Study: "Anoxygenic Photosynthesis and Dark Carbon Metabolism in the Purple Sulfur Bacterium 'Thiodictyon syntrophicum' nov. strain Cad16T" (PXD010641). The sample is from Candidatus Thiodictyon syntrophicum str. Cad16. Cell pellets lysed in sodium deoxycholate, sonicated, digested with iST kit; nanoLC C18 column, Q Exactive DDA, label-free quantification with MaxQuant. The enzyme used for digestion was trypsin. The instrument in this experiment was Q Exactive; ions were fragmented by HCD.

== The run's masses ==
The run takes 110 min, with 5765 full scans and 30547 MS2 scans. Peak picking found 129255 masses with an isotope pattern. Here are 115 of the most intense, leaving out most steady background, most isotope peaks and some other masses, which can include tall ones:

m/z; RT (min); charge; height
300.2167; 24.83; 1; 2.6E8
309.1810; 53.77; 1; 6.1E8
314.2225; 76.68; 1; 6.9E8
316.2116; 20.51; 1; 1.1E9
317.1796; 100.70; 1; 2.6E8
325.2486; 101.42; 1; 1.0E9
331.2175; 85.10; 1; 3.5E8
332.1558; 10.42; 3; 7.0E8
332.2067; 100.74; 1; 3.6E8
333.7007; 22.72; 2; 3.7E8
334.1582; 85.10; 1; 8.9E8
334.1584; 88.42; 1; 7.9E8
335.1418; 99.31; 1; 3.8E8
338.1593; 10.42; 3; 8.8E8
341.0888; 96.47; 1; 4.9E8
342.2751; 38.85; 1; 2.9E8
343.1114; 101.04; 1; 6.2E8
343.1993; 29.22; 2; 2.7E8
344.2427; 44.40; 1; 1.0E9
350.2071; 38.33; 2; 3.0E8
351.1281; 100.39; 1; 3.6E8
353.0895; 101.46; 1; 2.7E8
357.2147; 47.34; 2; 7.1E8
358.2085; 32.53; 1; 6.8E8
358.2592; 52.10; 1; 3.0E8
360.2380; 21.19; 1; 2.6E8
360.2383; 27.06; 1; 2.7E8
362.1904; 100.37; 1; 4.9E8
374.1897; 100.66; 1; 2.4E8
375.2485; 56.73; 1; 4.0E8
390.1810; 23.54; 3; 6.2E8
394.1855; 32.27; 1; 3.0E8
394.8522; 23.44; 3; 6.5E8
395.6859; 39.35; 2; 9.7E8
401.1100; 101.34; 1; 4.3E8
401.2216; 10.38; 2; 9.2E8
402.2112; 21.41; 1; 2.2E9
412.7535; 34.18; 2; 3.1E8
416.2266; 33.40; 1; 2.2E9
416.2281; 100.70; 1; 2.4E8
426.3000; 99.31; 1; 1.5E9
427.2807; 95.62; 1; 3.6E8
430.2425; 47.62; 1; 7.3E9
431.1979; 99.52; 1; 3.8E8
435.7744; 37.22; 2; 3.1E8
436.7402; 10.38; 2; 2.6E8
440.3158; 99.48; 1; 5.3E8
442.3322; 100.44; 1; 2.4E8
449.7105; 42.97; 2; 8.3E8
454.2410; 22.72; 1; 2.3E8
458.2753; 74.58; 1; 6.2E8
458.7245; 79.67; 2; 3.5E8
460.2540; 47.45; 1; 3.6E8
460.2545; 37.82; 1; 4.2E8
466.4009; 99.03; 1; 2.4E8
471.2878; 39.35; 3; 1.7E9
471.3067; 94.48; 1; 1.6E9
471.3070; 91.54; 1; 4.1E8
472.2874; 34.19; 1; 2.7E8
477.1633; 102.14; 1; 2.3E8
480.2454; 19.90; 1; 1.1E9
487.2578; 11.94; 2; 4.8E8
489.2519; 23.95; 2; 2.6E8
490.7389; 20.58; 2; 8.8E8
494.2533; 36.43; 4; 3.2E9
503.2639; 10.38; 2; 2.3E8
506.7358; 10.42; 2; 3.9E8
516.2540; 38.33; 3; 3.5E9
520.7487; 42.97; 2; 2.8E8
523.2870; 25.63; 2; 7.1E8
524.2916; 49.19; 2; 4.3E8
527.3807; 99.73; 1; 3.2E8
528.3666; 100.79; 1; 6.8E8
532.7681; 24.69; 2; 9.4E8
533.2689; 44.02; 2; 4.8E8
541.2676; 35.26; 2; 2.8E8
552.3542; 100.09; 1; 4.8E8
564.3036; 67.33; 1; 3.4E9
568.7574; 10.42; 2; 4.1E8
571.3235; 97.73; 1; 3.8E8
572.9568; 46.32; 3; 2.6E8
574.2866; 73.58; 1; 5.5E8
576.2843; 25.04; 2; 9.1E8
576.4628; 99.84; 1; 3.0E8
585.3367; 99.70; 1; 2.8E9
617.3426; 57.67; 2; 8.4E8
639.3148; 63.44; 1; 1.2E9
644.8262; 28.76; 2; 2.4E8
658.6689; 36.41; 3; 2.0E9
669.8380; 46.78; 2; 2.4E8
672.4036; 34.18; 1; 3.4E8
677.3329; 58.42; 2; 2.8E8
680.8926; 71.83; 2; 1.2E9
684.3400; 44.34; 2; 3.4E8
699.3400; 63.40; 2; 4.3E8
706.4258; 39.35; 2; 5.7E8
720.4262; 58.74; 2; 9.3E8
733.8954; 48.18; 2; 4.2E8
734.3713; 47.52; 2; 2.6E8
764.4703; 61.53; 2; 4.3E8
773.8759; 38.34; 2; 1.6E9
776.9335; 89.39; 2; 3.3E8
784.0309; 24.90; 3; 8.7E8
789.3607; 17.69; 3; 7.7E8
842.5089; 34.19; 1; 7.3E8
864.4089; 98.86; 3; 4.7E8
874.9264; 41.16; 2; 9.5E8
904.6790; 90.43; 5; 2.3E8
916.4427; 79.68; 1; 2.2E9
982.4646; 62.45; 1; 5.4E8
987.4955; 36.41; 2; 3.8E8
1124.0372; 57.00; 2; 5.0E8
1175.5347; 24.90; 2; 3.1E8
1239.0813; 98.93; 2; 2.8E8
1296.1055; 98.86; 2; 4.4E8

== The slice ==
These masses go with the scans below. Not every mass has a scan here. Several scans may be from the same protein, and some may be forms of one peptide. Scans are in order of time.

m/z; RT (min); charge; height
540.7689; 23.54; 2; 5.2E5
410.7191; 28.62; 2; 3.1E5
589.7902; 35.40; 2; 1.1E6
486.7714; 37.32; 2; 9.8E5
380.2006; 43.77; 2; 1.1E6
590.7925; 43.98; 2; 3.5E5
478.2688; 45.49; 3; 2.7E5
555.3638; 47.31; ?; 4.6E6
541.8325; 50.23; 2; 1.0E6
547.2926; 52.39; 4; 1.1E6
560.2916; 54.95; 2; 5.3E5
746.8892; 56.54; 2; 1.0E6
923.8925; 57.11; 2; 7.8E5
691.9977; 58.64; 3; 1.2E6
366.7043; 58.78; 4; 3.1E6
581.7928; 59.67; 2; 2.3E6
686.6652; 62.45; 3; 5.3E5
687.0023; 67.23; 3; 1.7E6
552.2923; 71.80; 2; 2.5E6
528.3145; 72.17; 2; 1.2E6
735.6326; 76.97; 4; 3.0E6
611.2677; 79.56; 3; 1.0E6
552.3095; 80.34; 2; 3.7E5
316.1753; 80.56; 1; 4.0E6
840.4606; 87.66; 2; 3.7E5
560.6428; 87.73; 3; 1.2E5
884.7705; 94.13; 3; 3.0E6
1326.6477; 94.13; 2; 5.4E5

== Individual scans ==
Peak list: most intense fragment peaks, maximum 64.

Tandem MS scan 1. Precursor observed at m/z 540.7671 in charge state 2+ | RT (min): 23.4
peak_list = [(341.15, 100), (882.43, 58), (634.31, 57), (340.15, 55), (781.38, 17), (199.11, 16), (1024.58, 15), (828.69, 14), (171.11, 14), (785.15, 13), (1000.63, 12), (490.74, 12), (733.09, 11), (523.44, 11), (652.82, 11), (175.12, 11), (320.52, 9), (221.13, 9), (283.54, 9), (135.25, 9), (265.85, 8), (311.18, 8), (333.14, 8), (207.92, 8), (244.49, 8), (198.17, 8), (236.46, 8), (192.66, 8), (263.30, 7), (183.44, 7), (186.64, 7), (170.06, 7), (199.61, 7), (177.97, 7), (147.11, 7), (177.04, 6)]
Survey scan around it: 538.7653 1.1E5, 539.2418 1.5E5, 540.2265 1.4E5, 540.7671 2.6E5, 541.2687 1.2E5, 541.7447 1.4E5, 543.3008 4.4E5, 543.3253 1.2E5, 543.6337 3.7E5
Candidate: TPTFTTQER
How sure: leaning
Matched peaks:
175.12,y1
634.31,y5
781.38,y6
882.43,y7
199.11,b2
171.11,a2

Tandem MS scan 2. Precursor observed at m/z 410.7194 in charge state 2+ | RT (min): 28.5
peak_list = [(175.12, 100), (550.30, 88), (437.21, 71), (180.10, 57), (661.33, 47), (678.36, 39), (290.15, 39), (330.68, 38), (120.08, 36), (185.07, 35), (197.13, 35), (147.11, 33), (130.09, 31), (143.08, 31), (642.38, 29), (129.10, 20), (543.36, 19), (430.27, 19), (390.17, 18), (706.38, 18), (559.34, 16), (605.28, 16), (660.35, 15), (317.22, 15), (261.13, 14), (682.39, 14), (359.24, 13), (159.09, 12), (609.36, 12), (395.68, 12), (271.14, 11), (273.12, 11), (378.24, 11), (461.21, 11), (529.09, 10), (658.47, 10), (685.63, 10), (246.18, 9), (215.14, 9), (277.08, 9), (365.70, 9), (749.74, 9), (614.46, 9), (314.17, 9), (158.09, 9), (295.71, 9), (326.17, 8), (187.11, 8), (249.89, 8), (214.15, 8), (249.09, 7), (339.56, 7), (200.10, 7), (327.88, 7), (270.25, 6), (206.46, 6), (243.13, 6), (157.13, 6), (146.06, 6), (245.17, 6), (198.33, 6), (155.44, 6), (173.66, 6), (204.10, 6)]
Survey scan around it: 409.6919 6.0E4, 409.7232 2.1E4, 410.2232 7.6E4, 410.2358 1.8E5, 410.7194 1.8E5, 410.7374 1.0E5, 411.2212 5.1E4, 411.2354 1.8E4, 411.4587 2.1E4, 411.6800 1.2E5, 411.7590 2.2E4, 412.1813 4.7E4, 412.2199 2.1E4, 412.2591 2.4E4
Candidate: AAQLFDR
How sure: confident
Matched peaks:
175.12,y1
290.15,y2
437.21,y3
550.30,y4
678.36,y5
143.08,b2
271.14,b3
158.09,y1-NH3
273.12,y2-NH3
660.35,y5-H2O
661.33,y5-NH3
330.68,y5-H2O^2
200.10,int AQ
120.08,imm(F)
Apparently also in the isolation window: LM[Oxidation]ELAVK [z=2] - y1 147.11, y2 246.18, b2 261.13, y3 317.22, b3 390.17, y5 559.34, y6 706.38

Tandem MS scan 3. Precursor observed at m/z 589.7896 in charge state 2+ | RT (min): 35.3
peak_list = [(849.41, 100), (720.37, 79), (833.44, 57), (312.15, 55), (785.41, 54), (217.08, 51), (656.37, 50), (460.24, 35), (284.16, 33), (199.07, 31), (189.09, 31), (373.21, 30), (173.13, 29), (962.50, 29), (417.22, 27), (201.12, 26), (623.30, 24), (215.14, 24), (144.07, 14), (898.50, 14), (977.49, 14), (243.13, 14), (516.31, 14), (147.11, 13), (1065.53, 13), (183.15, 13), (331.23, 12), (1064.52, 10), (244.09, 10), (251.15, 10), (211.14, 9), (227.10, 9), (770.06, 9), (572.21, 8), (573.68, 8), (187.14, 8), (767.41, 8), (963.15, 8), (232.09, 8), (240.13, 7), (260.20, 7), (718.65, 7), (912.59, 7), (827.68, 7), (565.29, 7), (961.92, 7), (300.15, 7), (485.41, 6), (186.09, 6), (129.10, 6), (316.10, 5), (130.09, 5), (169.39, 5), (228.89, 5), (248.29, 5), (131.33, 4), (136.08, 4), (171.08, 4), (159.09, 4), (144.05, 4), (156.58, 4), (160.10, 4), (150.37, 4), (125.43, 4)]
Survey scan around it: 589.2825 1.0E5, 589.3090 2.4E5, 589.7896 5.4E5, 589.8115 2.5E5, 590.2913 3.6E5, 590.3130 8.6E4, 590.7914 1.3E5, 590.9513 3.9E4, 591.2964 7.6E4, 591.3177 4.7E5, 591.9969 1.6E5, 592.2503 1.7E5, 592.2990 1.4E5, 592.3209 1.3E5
Candidate: DTIEGM[Oxidation]ANALK
How sure: confident
Matched peaks:
147.11,y1
260.20,y2
331.23,y3
516.31,y5
720.37,y7
849.41,y8
962.50,y9
217.08,b2
129.10,y1-H2O
130.09,y1-NH3
656.37,y7-CH4SO
785.41,y8-CH4SO
898.50,y9-CH4SO
199.07,b2-H2O
312.15,b3-H2O
189.09,a2
300.15,int IEG

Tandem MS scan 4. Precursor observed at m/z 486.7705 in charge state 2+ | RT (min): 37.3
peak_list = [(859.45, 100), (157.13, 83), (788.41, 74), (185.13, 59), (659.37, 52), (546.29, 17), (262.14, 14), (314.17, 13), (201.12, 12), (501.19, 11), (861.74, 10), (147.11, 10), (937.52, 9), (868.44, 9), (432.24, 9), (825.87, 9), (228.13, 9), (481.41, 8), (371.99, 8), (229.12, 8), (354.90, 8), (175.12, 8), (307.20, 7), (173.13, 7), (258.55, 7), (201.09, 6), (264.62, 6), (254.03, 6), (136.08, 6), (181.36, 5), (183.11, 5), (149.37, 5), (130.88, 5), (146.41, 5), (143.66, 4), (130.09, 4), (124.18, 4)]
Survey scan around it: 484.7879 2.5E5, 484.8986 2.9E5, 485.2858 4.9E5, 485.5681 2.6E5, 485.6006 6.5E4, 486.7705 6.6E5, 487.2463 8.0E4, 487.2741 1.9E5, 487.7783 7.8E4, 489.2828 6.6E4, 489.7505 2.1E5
Candidate: IAELNGLDK
How sure: confident
Matched peaks:
147.11,y1
262.14,y2
432.24,y4
546.29,y5
659.37,y6
788.41,y7
859.45,y8
185.13,b2
314.17,b3
130.09,y1-NH3
157.13,a2
201.09,int AE
201.12,int LD-CO
228.13,int LN
229.12,int LD

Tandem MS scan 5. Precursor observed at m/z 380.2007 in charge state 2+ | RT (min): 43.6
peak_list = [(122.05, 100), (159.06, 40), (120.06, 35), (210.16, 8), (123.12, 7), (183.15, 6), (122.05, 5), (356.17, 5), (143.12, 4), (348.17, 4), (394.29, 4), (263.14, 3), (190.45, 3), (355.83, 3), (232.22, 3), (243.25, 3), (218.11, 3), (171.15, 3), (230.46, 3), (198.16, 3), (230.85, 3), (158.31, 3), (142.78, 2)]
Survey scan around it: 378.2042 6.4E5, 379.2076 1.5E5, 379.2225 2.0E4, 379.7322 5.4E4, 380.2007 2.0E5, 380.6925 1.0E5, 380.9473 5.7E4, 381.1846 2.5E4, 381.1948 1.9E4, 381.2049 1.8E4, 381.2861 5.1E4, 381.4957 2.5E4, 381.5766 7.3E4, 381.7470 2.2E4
Candidate: none found

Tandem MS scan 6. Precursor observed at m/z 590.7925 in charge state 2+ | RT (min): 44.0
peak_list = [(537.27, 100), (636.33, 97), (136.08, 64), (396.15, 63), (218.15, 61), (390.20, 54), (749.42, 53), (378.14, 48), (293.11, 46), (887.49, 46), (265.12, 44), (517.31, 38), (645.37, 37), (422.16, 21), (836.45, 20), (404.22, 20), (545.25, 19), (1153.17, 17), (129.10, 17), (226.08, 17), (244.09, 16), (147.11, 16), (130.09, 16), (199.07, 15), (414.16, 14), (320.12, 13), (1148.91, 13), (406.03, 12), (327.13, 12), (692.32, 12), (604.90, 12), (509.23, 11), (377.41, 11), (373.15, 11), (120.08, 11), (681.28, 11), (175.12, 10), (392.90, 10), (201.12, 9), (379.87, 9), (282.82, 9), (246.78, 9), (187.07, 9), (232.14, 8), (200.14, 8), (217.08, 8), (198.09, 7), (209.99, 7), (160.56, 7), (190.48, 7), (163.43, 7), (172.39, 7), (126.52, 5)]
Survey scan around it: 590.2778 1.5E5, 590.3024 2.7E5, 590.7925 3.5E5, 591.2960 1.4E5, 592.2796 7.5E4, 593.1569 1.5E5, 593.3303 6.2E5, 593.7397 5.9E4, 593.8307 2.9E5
Candidate: ENTSLVFGDAK
How sure: fairly confident
Matched peaks:
147.11,y1
218.15,y2
390.20,y4
537.27,y5
636.33,y6
749.42,y7
836.45,y8
244.09,b2
129.10,y1-H2O
130.09,y1-NH3
200.14,y2-H2O
201.12,y2-NH3
226.08,b2-H2O
327.13,b3-H2O
414.16,b4-H2O
187.07,int DA
320.12,int FGD
120.08,imm(F)
Apparently also in the isolation window: YEELQITAGR [z=2] - y1 175.12, y2 232.14, b2 293.11, y4 404.22, b3 422.16, y5 517.31, y6 645.37, y8 887.49

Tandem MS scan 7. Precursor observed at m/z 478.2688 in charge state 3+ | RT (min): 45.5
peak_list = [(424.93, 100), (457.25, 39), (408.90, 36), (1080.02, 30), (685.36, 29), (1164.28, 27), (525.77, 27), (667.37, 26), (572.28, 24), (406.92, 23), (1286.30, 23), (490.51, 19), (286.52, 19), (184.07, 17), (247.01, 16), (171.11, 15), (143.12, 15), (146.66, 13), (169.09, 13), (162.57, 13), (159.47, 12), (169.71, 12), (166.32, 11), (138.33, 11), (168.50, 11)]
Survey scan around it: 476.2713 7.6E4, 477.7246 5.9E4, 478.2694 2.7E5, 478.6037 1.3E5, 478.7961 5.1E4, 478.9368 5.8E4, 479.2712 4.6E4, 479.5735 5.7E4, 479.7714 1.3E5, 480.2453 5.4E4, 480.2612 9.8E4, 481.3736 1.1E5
Candidate: VALVHEVLDGQPR
How sure: confident
Matched peaks:
457.25,y4
572.28,y5
685.36,y6
525.77,y9^2
667.37,y12^2
171.11,b2
143.12,a2

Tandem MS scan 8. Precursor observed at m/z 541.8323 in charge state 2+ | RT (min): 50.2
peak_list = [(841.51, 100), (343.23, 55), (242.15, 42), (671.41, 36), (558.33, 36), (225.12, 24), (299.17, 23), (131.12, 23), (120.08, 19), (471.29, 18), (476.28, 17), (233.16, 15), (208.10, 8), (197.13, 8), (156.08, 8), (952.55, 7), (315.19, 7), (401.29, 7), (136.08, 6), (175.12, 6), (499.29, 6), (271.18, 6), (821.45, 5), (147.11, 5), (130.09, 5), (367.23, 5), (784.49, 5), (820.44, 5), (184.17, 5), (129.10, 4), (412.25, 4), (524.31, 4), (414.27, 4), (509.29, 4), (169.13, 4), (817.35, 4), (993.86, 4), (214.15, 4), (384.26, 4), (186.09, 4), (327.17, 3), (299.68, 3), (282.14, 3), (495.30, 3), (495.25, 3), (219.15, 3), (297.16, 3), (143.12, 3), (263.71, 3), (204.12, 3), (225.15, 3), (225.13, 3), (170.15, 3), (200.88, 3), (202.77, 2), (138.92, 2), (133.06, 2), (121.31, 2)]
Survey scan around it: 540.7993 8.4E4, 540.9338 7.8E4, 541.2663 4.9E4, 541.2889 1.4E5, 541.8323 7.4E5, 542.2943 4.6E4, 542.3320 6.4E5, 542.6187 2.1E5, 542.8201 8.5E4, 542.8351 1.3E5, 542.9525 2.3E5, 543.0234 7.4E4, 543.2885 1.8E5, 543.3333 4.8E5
Candidate: LQGLLSGAPVK
How sure: confident
Matched peaks:
147.11,y1
343.23,y3
414.27,y4
471.29,y5
558.33,y6
671.41,y7
784.49,y8
841.51,y9
242.15,b2
299.17,b3
412.25,b4
129.10,y1-H2O
130.09,y1-NH3
952.55,y10-NH3
476.28,y10-H2O^2
225.12,b2-NH3
282.14,b3-NH3
214.15,a2
271.18,a3
384.26,a4
169.13,int PV-CO
186.09,int QG
197.13,int PV

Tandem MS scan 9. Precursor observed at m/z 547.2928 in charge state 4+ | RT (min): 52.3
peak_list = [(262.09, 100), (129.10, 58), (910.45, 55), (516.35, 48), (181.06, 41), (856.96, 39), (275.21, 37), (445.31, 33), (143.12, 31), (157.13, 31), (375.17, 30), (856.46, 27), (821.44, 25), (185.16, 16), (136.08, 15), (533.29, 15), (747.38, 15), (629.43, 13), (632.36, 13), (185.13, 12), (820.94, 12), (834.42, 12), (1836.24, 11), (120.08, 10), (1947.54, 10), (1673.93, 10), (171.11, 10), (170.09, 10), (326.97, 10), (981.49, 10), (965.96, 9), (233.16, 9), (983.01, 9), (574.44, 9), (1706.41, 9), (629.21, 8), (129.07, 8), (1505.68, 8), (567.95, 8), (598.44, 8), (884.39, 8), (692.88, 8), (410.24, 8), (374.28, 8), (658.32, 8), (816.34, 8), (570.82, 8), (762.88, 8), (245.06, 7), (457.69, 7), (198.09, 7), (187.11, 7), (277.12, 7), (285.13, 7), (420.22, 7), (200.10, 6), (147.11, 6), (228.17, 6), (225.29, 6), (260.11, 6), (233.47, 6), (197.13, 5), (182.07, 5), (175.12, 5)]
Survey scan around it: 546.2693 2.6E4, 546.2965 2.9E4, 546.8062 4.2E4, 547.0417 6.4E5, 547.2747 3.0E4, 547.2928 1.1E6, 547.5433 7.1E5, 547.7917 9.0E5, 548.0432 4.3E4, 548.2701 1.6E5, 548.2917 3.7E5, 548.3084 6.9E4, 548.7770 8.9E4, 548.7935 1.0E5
Candidate: unassigned

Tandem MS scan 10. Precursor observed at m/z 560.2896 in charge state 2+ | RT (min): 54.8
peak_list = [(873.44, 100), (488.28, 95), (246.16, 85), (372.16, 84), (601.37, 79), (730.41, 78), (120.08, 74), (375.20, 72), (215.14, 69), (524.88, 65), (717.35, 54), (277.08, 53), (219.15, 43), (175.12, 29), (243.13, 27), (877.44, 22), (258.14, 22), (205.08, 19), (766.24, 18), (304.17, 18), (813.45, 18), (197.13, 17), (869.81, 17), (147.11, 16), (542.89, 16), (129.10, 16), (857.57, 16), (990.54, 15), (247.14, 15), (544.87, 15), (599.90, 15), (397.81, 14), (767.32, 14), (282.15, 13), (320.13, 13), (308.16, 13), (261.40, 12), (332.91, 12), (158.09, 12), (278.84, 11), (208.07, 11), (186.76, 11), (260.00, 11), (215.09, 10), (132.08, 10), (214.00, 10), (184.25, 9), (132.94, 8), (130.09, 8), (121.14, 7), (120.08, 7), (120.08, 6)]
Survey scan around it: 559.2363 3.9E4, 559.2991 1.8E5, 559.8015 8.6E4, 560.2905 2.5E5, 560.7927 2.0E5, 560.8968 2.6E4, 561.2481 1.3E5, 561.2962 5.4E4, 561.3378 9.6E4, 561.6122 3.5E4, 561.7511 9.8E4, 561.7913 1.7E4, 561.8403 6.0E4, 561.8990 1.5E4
Candidate: ELM[Oxidation]ELLEAR
How sure: confident
Matched peaks:
175.12,y1
246.16,y2
375.20,y3
488.28,y4
601.37,y5
730.41,y6
877.44,y7
243.13,b2
158.09,y1-NH3
372.16,b3-H2O
215.14,a2
277.08,int M[Oxidation]E

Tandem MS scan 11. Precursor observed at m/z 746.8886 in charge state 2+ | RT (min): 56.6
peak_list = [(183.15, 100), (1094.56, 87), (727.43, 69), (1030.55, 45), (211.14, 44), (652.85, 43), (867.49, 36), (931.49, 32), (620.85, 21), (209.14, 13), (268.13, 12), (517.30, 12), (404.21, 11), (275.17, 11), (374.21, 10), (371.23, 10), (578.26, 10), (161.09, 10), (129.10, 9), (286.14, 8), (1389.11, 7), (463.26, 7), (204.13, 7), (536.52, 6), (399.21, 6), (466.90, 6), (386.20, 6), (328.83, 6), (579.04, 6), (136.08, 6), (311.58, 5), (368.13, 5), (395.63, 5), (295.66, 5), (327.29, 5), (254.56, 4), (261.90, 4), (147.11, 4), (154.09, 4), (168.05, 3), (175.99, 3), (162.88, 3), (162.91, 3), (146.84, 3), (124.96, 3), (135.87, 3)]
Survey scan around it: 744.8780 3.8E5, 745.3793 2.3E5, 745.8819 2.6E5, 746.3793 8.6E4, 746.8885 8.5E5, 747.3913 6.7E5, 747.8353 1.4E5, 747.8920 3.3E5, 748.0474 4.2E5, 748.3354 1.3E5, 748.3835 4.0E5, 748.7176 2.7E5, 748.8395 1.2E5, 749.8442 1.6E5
Candidate: TSPIYGM[Oxidation]PILEAGK
How sure: confident
Matched peaks:
147.11,y1
204.13,y2
275.17,y3
404.21,y4
517.30,y5
727.43,y7
931.49,y9
1094.56,y10
652.85,y12^2
286.14,b3
129.10,y1-H2O
386.20,y4-H2O
867.49,y9-CH4SO
1030.55,y10-CH4SO
620.85,y12-CH4SO^2
268.13,b3-H2O
161.09,a2
183.15,int PI-CO
211.14,int PI
368.13,int YGM[Oxidation]
374.21,int PIY
578.26,int PIYGM[Oxidation]
136.08,imm(Y)

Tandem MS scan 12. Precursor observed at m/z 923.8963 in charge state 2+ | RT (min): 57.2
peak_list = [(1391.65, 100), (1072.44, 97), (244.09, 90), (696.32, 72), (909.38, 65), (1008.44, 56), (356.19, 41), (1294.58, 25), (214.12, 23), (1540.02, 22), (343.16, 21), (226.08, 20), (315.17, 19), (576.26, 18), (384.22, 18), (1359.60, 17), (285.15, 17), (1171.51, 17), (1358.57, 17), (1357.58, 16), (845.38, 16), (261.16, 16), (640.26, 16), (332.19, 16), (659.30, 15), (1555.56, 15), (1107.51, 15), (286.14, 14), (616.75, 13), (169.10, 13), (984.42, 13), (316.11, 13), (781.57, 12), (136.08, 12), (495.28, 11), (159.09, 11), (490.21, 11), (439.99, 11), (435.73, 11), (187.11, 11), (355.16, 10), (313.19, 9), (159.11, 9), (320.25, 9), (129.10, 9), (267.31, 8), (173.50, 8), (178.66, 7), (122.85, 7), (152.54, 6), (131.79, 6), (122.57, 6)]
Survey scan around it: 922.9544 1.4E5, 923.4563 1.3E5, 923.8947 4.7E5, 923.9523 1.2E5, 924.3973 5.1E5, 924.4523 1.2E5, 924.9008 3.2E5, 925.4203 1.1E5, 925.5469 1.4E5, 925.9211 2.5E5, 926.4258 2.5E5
Candidate: SSSVEDAVYWM[Oxidation]EDANK
How sure: fairly confident
Matched peaks:
261.16,y2
332.19,y3
576.26,y5
909.38,y7
1072.44,y8
1171.51,y9
1357.58,y11
490.21,b5
129.10,y1-H2O
315.17,y3-NH3
659.30,y6-CH4SO
845.38,y7-CH4SO
1008.44,y8-CH4SO
1107.51,y9-CH4SO
244.09,b3-H2O
343.16,b4-H2O
286.14,int DAV
316.11,int EDA
136.08,imm(Y)
159.09,imm(W)

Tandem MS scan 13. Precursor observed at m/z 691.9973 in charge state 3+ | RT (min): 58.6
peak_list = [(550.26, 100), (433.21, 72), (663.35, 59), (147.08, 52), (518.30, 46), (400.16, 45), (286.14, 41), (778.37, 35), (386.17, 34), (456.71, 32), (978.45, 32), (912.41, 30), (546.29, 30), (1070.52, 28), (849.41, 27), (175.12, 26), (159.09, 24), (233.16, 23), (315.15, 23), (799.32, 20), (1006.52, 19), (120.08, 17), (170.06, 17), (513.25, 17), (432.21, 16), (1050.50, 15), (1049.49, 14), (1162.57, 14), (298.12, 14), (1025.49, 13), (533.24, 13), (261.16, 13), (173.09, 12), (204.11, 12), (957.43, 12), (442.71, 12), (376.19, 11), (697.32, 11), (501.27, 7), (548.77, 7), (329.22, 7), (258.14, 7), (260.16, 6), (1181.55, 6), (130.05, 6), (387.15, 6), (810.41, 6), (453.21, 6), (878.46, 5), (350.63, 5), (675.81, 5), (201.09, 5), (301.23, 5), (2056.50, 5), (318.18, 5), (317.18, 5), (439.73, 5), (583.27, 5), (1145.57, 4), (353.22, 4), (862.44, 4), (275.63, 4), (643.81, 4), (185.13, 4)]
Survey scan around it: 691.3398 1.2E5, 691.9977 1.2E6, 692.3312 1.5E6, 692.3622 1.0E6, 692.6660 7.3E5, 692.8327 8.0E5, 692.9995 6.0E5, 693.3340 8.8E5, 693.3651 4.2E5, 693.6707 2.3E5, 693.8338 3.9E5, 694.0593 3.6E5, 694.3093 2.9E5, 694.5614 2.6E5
Candidate: M[Oxidation]PGHM[Oxidation]NVLLAEADIPYDR
How sure: confident
Matched peaks:
175.12,y1
453.21,y3
550.26,y4
275.63,y4^2
663.35,y5
778.37,y6
849.41,y7
978.45,y8
1049.49,y9
1162.57,y10
350.63,b6^2
799.32,b7
400.16,b7^2
912.41,b8
456.71,b8^2
1025.49,b9
513.25,b9^2
548.77,b10^2
533.24,y4-NH3
697.32,b13-H2O^2
173.09,int AE-CO
185.13,int LA
201.09,int AE
387.15,int AEAD
1050.50,y9 iso1

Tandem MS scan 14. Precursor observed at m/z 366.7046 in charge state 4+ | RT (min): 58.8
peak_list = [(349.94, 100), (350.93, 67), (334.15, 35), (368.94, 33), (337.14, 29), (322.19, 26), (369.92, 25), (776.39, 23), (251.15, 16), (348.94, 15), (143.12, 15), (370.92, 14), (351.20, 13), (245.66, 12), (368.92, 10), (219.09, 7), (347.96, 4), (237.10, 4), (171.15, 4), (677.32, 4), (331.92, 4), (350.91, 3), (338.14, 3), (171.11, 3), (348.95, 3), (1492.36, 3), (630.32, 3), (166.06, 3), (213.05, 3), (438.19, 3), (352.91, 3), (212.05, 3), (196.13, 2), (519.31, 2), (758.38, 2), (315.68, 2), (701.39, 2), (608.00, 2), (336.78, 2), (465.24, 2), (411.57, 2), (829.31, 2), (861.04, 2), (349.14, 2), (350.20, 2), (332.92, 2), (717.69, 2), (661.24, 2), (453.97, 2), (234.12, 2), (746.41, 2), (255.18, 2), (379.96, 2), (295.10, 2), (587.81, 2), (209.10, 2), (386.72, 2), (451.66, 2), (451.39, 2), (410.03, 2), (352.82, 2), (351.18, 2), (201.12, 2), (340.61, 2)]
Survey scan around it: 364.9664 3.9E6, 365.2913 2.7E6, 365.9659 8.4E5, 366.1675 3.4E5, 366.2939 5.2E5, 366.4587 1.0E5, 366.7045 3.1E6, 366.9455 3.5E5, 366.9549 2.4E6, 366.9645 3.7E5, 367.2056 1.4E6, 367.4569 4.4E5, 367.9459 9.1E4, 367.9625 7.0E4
Candidate: no reliable match

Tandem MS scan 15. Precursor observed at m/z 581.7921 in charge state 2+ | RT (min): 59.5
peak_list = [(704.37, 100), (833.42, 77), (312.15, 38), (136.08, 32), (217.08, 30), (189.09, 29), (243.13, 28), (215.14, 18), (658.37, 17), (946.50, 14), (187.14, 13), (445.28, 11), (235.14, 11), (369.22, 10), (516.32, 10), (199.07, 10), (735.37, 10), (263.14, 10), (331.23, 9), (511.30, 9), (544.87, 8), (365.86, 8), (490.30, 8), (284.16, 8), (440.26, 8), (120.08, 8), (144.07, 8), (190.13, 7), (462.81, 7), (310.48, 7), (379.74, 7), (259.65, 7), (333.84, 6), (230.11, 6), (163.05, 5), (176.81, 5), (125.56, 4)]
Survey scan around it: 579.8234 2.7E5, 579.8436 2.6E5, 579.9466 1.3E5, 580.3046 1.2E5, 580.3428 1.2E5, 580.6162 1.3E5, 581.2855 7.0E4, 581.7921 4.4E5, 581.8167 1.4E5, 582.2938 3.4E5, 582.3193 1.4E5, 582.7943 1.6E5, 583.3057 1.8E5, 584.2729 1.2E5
Relative to scan 3, this peptide measures about 15.99 Da lighter. Shared peaks include scan 3's b2, y3 and y5. Shifted by that mass: scan 3's y7 to 704.37, y8 to 833.42, y9 to 946.50.
Candidate: DTIEGMANALK
How sure: confident
Matched peaks:
331.23,y3
445.28,y4
516.32,y5
704.37,y7
833.42,y8
946.50,y9
217.08,b2
199.07,b2-H2O
312.15,b3-H2O
189.09,a2
187.14,int TI-CO
215.14,int TI
243.13,int IE
Apparently also in the isolation window: VYIEFAAPPR [z=2] - b2 263.14, y3 369.22, y4 440.26, y5 511.30, y6 658.37

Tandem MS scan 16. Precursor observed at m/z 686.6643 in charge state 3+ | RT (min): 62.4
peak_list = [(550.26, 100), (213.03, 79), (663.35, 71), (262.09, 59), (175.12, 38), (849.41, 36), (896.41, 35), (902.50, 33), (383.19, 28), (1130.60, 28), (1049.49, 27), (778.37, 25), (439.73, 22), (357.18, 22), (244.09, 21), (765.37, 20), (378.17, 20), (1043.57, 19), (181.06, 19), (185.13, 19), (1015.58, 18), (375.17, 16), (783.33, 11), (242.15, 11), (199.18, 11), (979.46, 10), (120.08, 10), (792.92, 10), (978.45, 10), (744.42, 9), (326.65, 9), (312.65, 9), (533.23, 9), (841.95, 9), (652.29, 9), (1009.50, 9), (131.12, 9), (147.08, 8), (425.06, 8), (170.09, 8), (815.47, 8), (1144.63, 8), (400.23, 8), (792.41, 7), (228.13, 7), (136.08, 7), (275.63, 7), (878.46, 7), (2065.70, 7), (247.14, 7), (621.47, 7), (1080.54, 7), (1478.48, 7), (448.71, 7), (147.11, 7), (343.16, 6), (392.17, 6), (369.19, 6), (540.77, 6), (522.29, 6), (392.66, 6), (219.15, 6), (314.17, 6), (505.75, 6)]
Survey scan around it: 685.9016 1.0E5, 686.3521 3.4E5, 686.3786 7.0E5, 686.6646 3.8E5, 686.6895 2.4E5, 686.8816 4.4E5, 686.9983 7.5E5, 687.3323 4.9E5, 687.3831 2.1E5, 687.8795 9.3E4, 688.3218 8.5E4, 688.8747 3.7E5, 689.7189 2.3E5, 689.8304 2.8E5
Against scan 13, this peptide measures about 16.00 Da lighter. Recurring here: scan 13's y1, y4, y4^2, y5, y6, y7, y8 and y9. Moved by the same mass, divided by the ion's charge: that scan's b7 to 783.33, b7^2 to 392.17, b8 to 896.41, b8^2 to 448.71, b9 to 1009.50.
Candidate: MPGHM[Oxidation]NVLLAEADIPYDR
How sure: leaning
Next best: M[Oxidation]PGHMNVLLAEADIPYDR - doubtful
The peaks do not settle the modification site.
Matched peaks, assuming the first:
175.12,y1
550.26,y4
275.63,y4^2
663.35,y5
778.37,y6
849.41,y7
978.45,y8
1049.49,y9
783.33,b7
392.17,b7^2
896.41,b8
448.71,b8^2
1009.50,b9
1080.54,b10
540.77,b10^2
533.23,y4-NH3
314.17,int LAE
652.29,int PGHM[Oxidation]NV
136.08,imm(Y)
979.46,y8 iso1

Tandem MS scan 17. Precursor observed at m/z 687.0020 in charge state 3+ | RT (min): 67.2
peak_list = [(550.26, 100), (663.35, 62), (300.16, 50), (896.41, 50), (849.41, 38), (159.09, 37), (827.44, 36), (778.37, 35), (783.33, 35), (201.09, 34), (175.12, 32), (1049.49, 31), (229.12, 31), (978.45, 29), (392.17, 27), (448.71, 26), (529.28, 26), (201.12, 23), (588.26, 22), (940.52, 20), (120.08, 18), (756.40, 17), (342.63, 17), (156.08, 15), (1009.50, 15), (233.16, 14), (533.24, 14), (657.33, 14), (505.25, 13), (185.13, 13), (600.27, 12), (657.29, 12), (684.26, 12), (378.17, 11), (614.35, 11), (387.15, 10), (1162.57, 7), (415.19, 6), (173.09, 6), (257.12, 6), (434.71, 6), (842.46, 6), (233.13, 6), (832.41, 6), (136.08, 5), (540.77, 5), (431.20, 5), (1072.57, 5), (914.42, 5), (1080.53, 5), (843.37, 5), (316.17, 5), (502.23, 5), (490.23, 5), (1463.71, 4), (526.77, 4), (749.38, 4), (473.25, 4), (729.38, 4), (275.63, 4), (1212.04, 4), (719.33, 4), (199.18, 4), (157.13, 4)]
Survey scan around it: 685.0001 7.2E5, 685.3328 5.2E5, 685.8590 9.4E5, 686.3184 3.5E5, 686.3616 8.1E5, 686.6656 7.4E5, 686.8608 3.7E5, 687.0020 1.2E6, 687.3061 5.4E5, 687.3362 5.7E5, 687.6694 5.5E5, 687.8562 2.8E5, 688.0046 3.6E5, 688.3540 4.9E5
Candidate: MPGHM[Oxidation]NVLLAEADIPYDR isolated at M+1
How sure: leaning
Next best: M[Oxidation]PGHMNVLLAEADIPYDR isolated at M+1 - doubtful
The peaks do not settle the modification site.
Matched peaks, assuming the first:
175.12,y1
550.26,y4
275.63,y4^2
663.35,y5
778.37,y6
849.41,y7
978.45,y8
1049.49,y9
1162.57,y10
684.26,b6
342.63,b6^2
783.33,b7
392.17,b7^2
896.41,b8
448.71,b8^2
1009.50,b9
505.25,b9^2
1080.53,b10
540.77,b10^2
533.24,y4-NH3
719.33,b7-CH4SO
832.41,b8-CH4SO
157.13,int LA-CO
173.09,int AE-CO
185.13,int LA
201.09,int AE
201.12,int DI-CO
229.12,int DI
300.16,int ADI
387.15,int AEAD
136.08,imm(Y)

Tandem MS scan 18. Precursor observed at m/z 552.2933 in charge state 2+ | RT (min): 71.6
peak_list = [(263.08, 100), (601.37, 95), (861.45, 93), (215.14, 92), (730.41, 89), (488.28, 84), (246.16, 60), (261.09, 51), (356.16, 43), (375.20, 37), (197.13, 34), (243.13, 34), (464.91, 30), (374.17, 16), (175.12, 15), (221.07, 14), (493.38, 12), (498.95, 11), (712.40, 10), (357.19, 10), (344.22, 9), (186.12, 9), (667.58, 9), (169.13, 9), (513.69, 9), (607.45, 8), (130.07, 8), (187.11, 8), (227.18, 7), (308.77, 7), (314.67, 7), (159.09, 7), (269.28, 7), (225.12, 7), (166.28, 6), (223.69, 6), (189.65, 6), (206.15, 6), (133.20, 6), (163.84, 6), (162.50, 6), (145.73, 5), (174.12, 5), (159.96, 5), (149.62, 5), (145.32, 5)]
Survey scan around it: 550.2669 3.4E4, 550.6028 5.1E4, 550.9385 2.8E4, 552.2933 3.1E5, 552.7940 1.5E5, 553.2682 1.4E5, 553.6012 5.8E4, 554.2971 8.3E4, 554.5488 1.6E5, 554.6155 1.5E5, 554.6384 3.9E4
Against scan 10, the neutral mass is about 15.99 Da lighter. Recurring here: scan 10's b2, y1, y2, y3, y4, y5 and y6. Moved by the same mass: that scan's y7 to 861.45.
Candidate: ELMELLEAR
How sure: confident
Matched peaks:
175.12,y1
246.16,y2
375.20,y3
488.28,y4
601.37,y5
730.41,y6
861.45,y7
243.13,b2
374.17,b3
357.19,y3-H2O
712.40,y6-H2O
225.12,b2-H2O
356.16,b3-H2O
215.14,a2
227.18,int LL
261.09,int ME

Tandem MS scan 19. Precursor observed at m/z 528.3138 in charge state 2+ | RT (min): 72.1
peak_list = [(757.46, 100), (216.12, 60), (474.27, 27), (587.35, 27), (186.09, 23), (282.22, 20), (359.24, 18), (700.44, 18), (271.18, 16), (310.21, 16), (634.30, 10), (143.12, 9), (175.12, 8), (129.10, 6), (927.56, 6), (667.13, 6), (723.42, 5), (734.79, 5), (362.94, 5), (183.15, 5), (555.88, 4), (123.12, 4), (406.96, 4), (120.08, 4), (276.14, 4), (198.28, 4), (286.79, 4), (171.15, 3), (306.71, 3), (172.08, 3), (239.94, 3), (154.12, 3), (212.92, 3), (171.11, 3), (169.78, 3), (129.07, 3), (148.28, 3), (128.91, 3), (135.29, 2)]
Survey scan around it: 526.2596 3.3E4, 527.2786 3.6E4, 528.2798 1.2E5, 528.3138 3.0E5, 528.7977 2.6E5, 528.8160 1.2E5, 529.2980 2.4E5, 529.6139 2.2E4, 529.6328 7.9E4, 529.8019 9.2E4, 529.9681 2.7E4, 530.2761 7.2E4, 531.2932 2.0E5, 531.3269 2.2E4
Candidate: GAGLGLLDIAR
How sure: confident
Matched peaks:
175.12,y1
359.24,y3
474.27,y4
587.35,y5
700.44,y6
757.46,y7
927.56,y9
129.07,b2
186.09,b3
143.12,int GL-CO
171.11,int GL

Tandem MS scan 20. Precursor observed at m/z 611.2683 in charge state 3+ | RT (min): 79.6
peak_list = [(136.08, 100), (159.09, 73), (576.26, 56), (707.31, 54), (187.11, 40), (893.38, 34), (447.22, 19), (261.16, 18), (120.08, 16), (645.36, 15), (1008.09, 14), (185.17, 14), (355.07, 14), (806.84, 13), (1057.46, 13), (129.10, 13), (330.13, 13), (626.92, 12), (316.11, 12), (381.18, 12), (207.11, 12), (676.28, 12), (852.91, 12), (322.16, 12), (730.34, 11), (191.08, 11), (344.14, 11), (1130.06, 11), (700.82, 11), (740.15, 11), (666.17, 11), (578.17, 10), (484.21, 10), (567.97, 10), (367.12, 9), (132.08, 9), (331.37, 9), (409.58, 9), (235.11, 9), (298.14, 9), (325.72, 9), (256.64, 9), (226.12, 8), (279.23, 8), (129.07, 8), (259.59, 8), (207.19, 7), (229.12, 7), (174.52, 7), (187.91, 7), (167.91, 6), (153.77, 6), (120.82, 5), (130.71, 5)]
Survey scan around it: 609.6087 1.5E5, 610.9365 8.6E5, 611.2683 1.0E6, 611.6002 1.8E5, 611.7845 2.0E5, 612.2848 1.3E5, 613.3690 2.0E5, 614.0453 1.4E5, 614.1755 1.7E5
Candidate: SSSVEDAVYWMEDANK isolated at M+1
How sure: fairly confident
Matched peaks:
261.16,y2
447.22,y4
576.26,y5
707.31,y6
893.38,y7
676.28,b7
129.10,y1-H2O
187.11,int SV
229.12,int VE
316.11,int EDA
344.14,int VED
136.08,imm(Y)
159.09,imm(W)

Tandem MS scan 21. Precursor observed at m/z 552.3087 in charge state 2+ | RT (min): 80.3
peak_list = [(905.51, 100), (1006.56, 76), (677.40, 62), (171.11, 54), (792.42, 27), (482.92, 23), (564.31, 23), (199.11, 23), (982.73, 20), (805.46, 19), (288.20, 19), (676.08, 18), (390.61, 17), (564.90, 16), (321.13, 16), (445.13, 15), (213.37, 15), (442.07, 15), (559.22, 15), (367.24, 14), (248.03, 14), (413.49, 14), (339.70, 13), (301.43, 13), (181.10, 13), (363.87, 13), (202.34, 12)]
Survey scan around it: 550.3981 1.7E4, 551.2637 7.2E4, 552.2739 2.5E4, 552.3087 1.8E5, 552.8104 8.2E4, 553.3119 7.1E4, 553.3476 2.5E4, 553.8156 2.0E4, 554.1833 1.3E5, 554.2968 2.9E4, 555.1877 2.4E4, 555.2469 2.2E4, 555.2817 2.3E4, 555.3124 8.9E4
Candidate: PTIDLFELR
How sure: confident
Matched peaks:
288.20,y2
564.31,y4
677.40,y5
792.42,y6
905.51,y7
1006.56,y8
199.11,b2
181.10,b2-H2O
171.11,a2

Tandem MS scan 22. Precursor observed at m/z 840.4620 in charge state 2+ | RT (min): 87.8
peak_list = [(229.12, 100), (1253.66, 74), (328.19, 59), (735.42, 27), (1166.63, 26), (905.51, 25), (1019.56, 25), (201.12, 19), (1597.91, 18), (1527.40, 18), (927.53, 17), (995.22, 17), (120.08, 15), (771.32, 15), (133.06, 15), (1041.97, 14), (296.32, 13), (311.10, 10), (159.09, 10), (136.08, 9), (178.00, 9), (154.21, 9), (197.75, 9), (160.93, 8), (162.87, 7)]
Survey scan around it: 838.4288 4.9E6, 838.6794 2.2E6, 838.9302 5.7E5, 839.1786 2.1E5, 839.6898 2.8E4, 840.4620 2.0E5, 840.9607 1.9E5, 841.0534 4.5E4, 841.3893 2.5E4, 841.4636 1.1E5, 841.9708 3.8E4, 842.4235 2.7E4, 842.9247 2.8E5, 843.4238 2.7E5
Candidate: VEVVSFNGLLVNYAR
How sure: confident
Matched peaks:
735.42,y6
905.51,y8
1019.56,y9
1166.63,y10
1253.66,y11
229.12,b2
328.19,b3
201.12,a2
120.08,imm(F)
136.08,imm(Y)

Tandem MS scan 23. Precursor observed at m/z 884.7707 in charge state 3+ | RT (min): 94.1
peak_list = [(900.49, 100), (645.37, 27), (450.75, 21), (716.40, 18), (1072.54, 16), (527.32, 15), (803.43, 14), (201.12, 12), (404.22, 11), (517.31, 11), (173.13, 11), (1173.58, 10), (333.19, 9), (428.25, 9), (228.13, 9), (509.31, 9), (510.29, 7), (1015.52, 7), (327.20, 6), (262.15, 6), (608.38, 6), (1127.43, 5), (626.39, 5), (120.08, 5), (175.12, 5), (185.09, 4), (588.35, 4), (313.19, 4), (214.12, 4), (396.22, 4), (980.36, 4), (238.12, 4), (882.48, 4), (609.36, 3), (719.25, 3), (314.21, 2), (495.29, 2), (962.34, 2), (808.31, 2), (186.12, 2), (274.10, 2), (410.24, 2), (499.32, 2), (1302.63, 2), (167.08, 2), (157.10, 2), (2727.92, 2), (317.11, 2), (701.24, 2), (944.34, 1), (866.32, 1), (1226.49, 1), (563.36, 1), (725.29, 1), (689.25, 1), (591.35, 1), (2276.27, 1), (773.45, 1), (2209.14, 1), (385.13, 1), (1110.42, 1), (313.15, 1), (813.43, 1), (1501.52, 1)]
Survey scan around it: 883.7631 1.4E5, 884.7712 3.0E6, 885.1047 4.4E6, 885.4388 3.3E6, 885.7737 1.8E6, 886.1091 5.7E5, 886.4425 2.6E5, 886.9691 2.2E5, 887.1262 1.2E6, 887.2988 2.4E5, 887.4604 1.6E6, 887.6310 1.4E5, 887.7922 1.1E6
Candidate: SIINVVFGGFGSGDETGDPSAGALAASR
How sure: confident
Matched peaks:
175.12,y1
262.15,y2
333.19,y3
404.22,y4
517.31,y5
588.35,y6
645.37,y7
716.40,y8
803.43,y9
900.49,y10
450.75,y10^2
1015.52,y11
1072.54,y12
1173.58,y13
1302.63,y14
201.12,b2
314.21,b3
428.25,b4
527.32,b5
626.39,b6
773.45,b7
882.48,y10-H2O
410.24,b4-H2O
509.31,b5-H2O
510.29,b5-NH3
608.38,b6-H2O
609.36,b6-NH3
173.13,a2
499.32,a5
157.10,int PS-CO
167.08,int PS-H2O
185.09,int PS
186.12,int NV-CO
214.12,int NV
228.13,int IN
274.10,int TGD
313.15,int PSAG
313.19,int NVV
317.11,int GSGD
327.20,int INV
120.08,imm(F)

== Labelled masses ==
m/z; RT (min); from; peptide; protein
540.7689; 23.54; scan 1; TPTFTTQER (uncertain); coaD, if the peptide is right
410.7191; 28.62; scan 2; AAQLFDR; coaD
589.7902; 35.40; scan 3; DTIEGM[Oxidation]ANALK; NAD(P) transhydrogenase subunit beta (A0A2K8UFV7)
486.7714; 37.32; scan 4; IAELNGLDK; Uncharacterized protein (A0A2K8U3J5)
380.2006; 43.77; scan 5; unknown; -
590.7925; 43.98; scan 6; ENTSLVFGDAK; NAD(P) transhydrogenase subunit beta (A0A2K8UFV7)
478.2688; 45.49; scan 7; VALVHEVLDGQPR; coaD
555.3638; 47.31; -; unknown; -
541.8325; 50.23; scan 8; LQGLLSGAPVK; NAD(P) transhydrogenase subunit beta (A0A2K8UFV7)
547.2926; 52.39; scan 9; unknown; -
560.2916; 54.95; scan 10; ELM[Oxidation]ELLEAR; NAD(P) transhydrogenase subunit beta (A0A2K8UFV7)
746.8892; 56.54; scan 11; TSPIYGM[Oxidation]PILEAGK; NAD(P) transhydrogenase subunit beta (A0A2K8UFV7)
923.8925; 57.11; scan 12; SSSVEDAVYWM[Oxidation]EDANK; NAD(P) transhydrogenase subunit beta (A0A2K8UFV7)
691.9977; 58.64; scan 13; M[Oxidation]PGHM[Oxidation]NVLLAEADIPYDR; NAD(P) transhydrogenase subunit beta (A0A2K8UFV7)
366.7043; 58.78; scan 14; unknown; -
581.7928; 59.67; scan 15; DTIEGMANALK; NAD(P) transhydrogenase subunit beta (A0A2K8UFV7)
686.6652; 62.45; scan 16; MPGHM[Oxidation]NVLLAEADIPYDR (site uncertain); NAD(P) transhydrogenase subunit beta (A0A2K8UFV7)
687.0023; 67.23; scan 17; MPGHM[Oxidation]NVLLAEADIPYDR isolated at M+1 (site uncertain); NAD(P) transhydrogenase subunit beta (A0A2K8UFV7)
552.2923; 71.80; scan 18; ELMELLEAR; NAD(P) transhydrogenase subunit beta (A0A2K8UFV7)
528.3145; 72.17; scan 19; GAGLGLLDIAR; Uncharacterized protein (A0A2K8U3J5)
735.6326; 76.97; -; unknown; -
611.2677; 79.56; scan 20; SSSVEDAVYWMEDANK isolated at M+1; NAD(P) transhydrogenase subunit beta (A0A2K8UFV7)
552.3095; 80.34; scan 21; PTIDLFELR; Uncharacterized protein (A0A2K8U3J5)
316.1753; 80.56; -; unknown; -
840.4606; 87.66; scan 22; VEVVSFNGLLVNYAR; coaD
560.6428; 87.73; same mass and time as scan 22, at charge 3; VEVVSFNGLLVNYAR; coaD
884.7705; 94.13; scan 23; SIINVVFGGFGSGDETGDPSAGALAASR; NAD(P) transhydrogenase subunit beta (A0A2K8UFV7)
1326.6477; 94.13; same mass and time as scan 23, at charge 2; SIINVVFGGFGSGDETGDPSAGALAASR; NAD(P) transhydrogenase subunit beta (A0A2K8UFV7)

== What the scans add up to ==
- Scans 2, 7 and 22: 3 peptides of Phosphopantetheine adenylyltransferase (coaD, A0A2K8UBI3, Candidatus Thiodictyon). These scans cover residues 24-30 and 51-78 of its 158 residues. Scan 1 may belong here too.
- Scans 3, 6, 8, 10, 11, 12, 13, 15, 16, 17, 18, 20 and 23: 8 peptides of NAD(P) transhydrogenase subunit beta (THSYN_28155, A0A2K8UFV7, Candidatus Thiodictyon). These scans cover residues 143-153, 259-286, 290-305, 325-333, 348-365, 400-413 and 439-460 of its 464 residues.
- Scans 4, 19 and 21: 3 peptides of Uncharacterized protein (THSYN_03705, A0A2K8U3J5, Candidatus Thiodictyon). These scans cover residues 2-10, 117-125 and 146-156 of its 182 residues.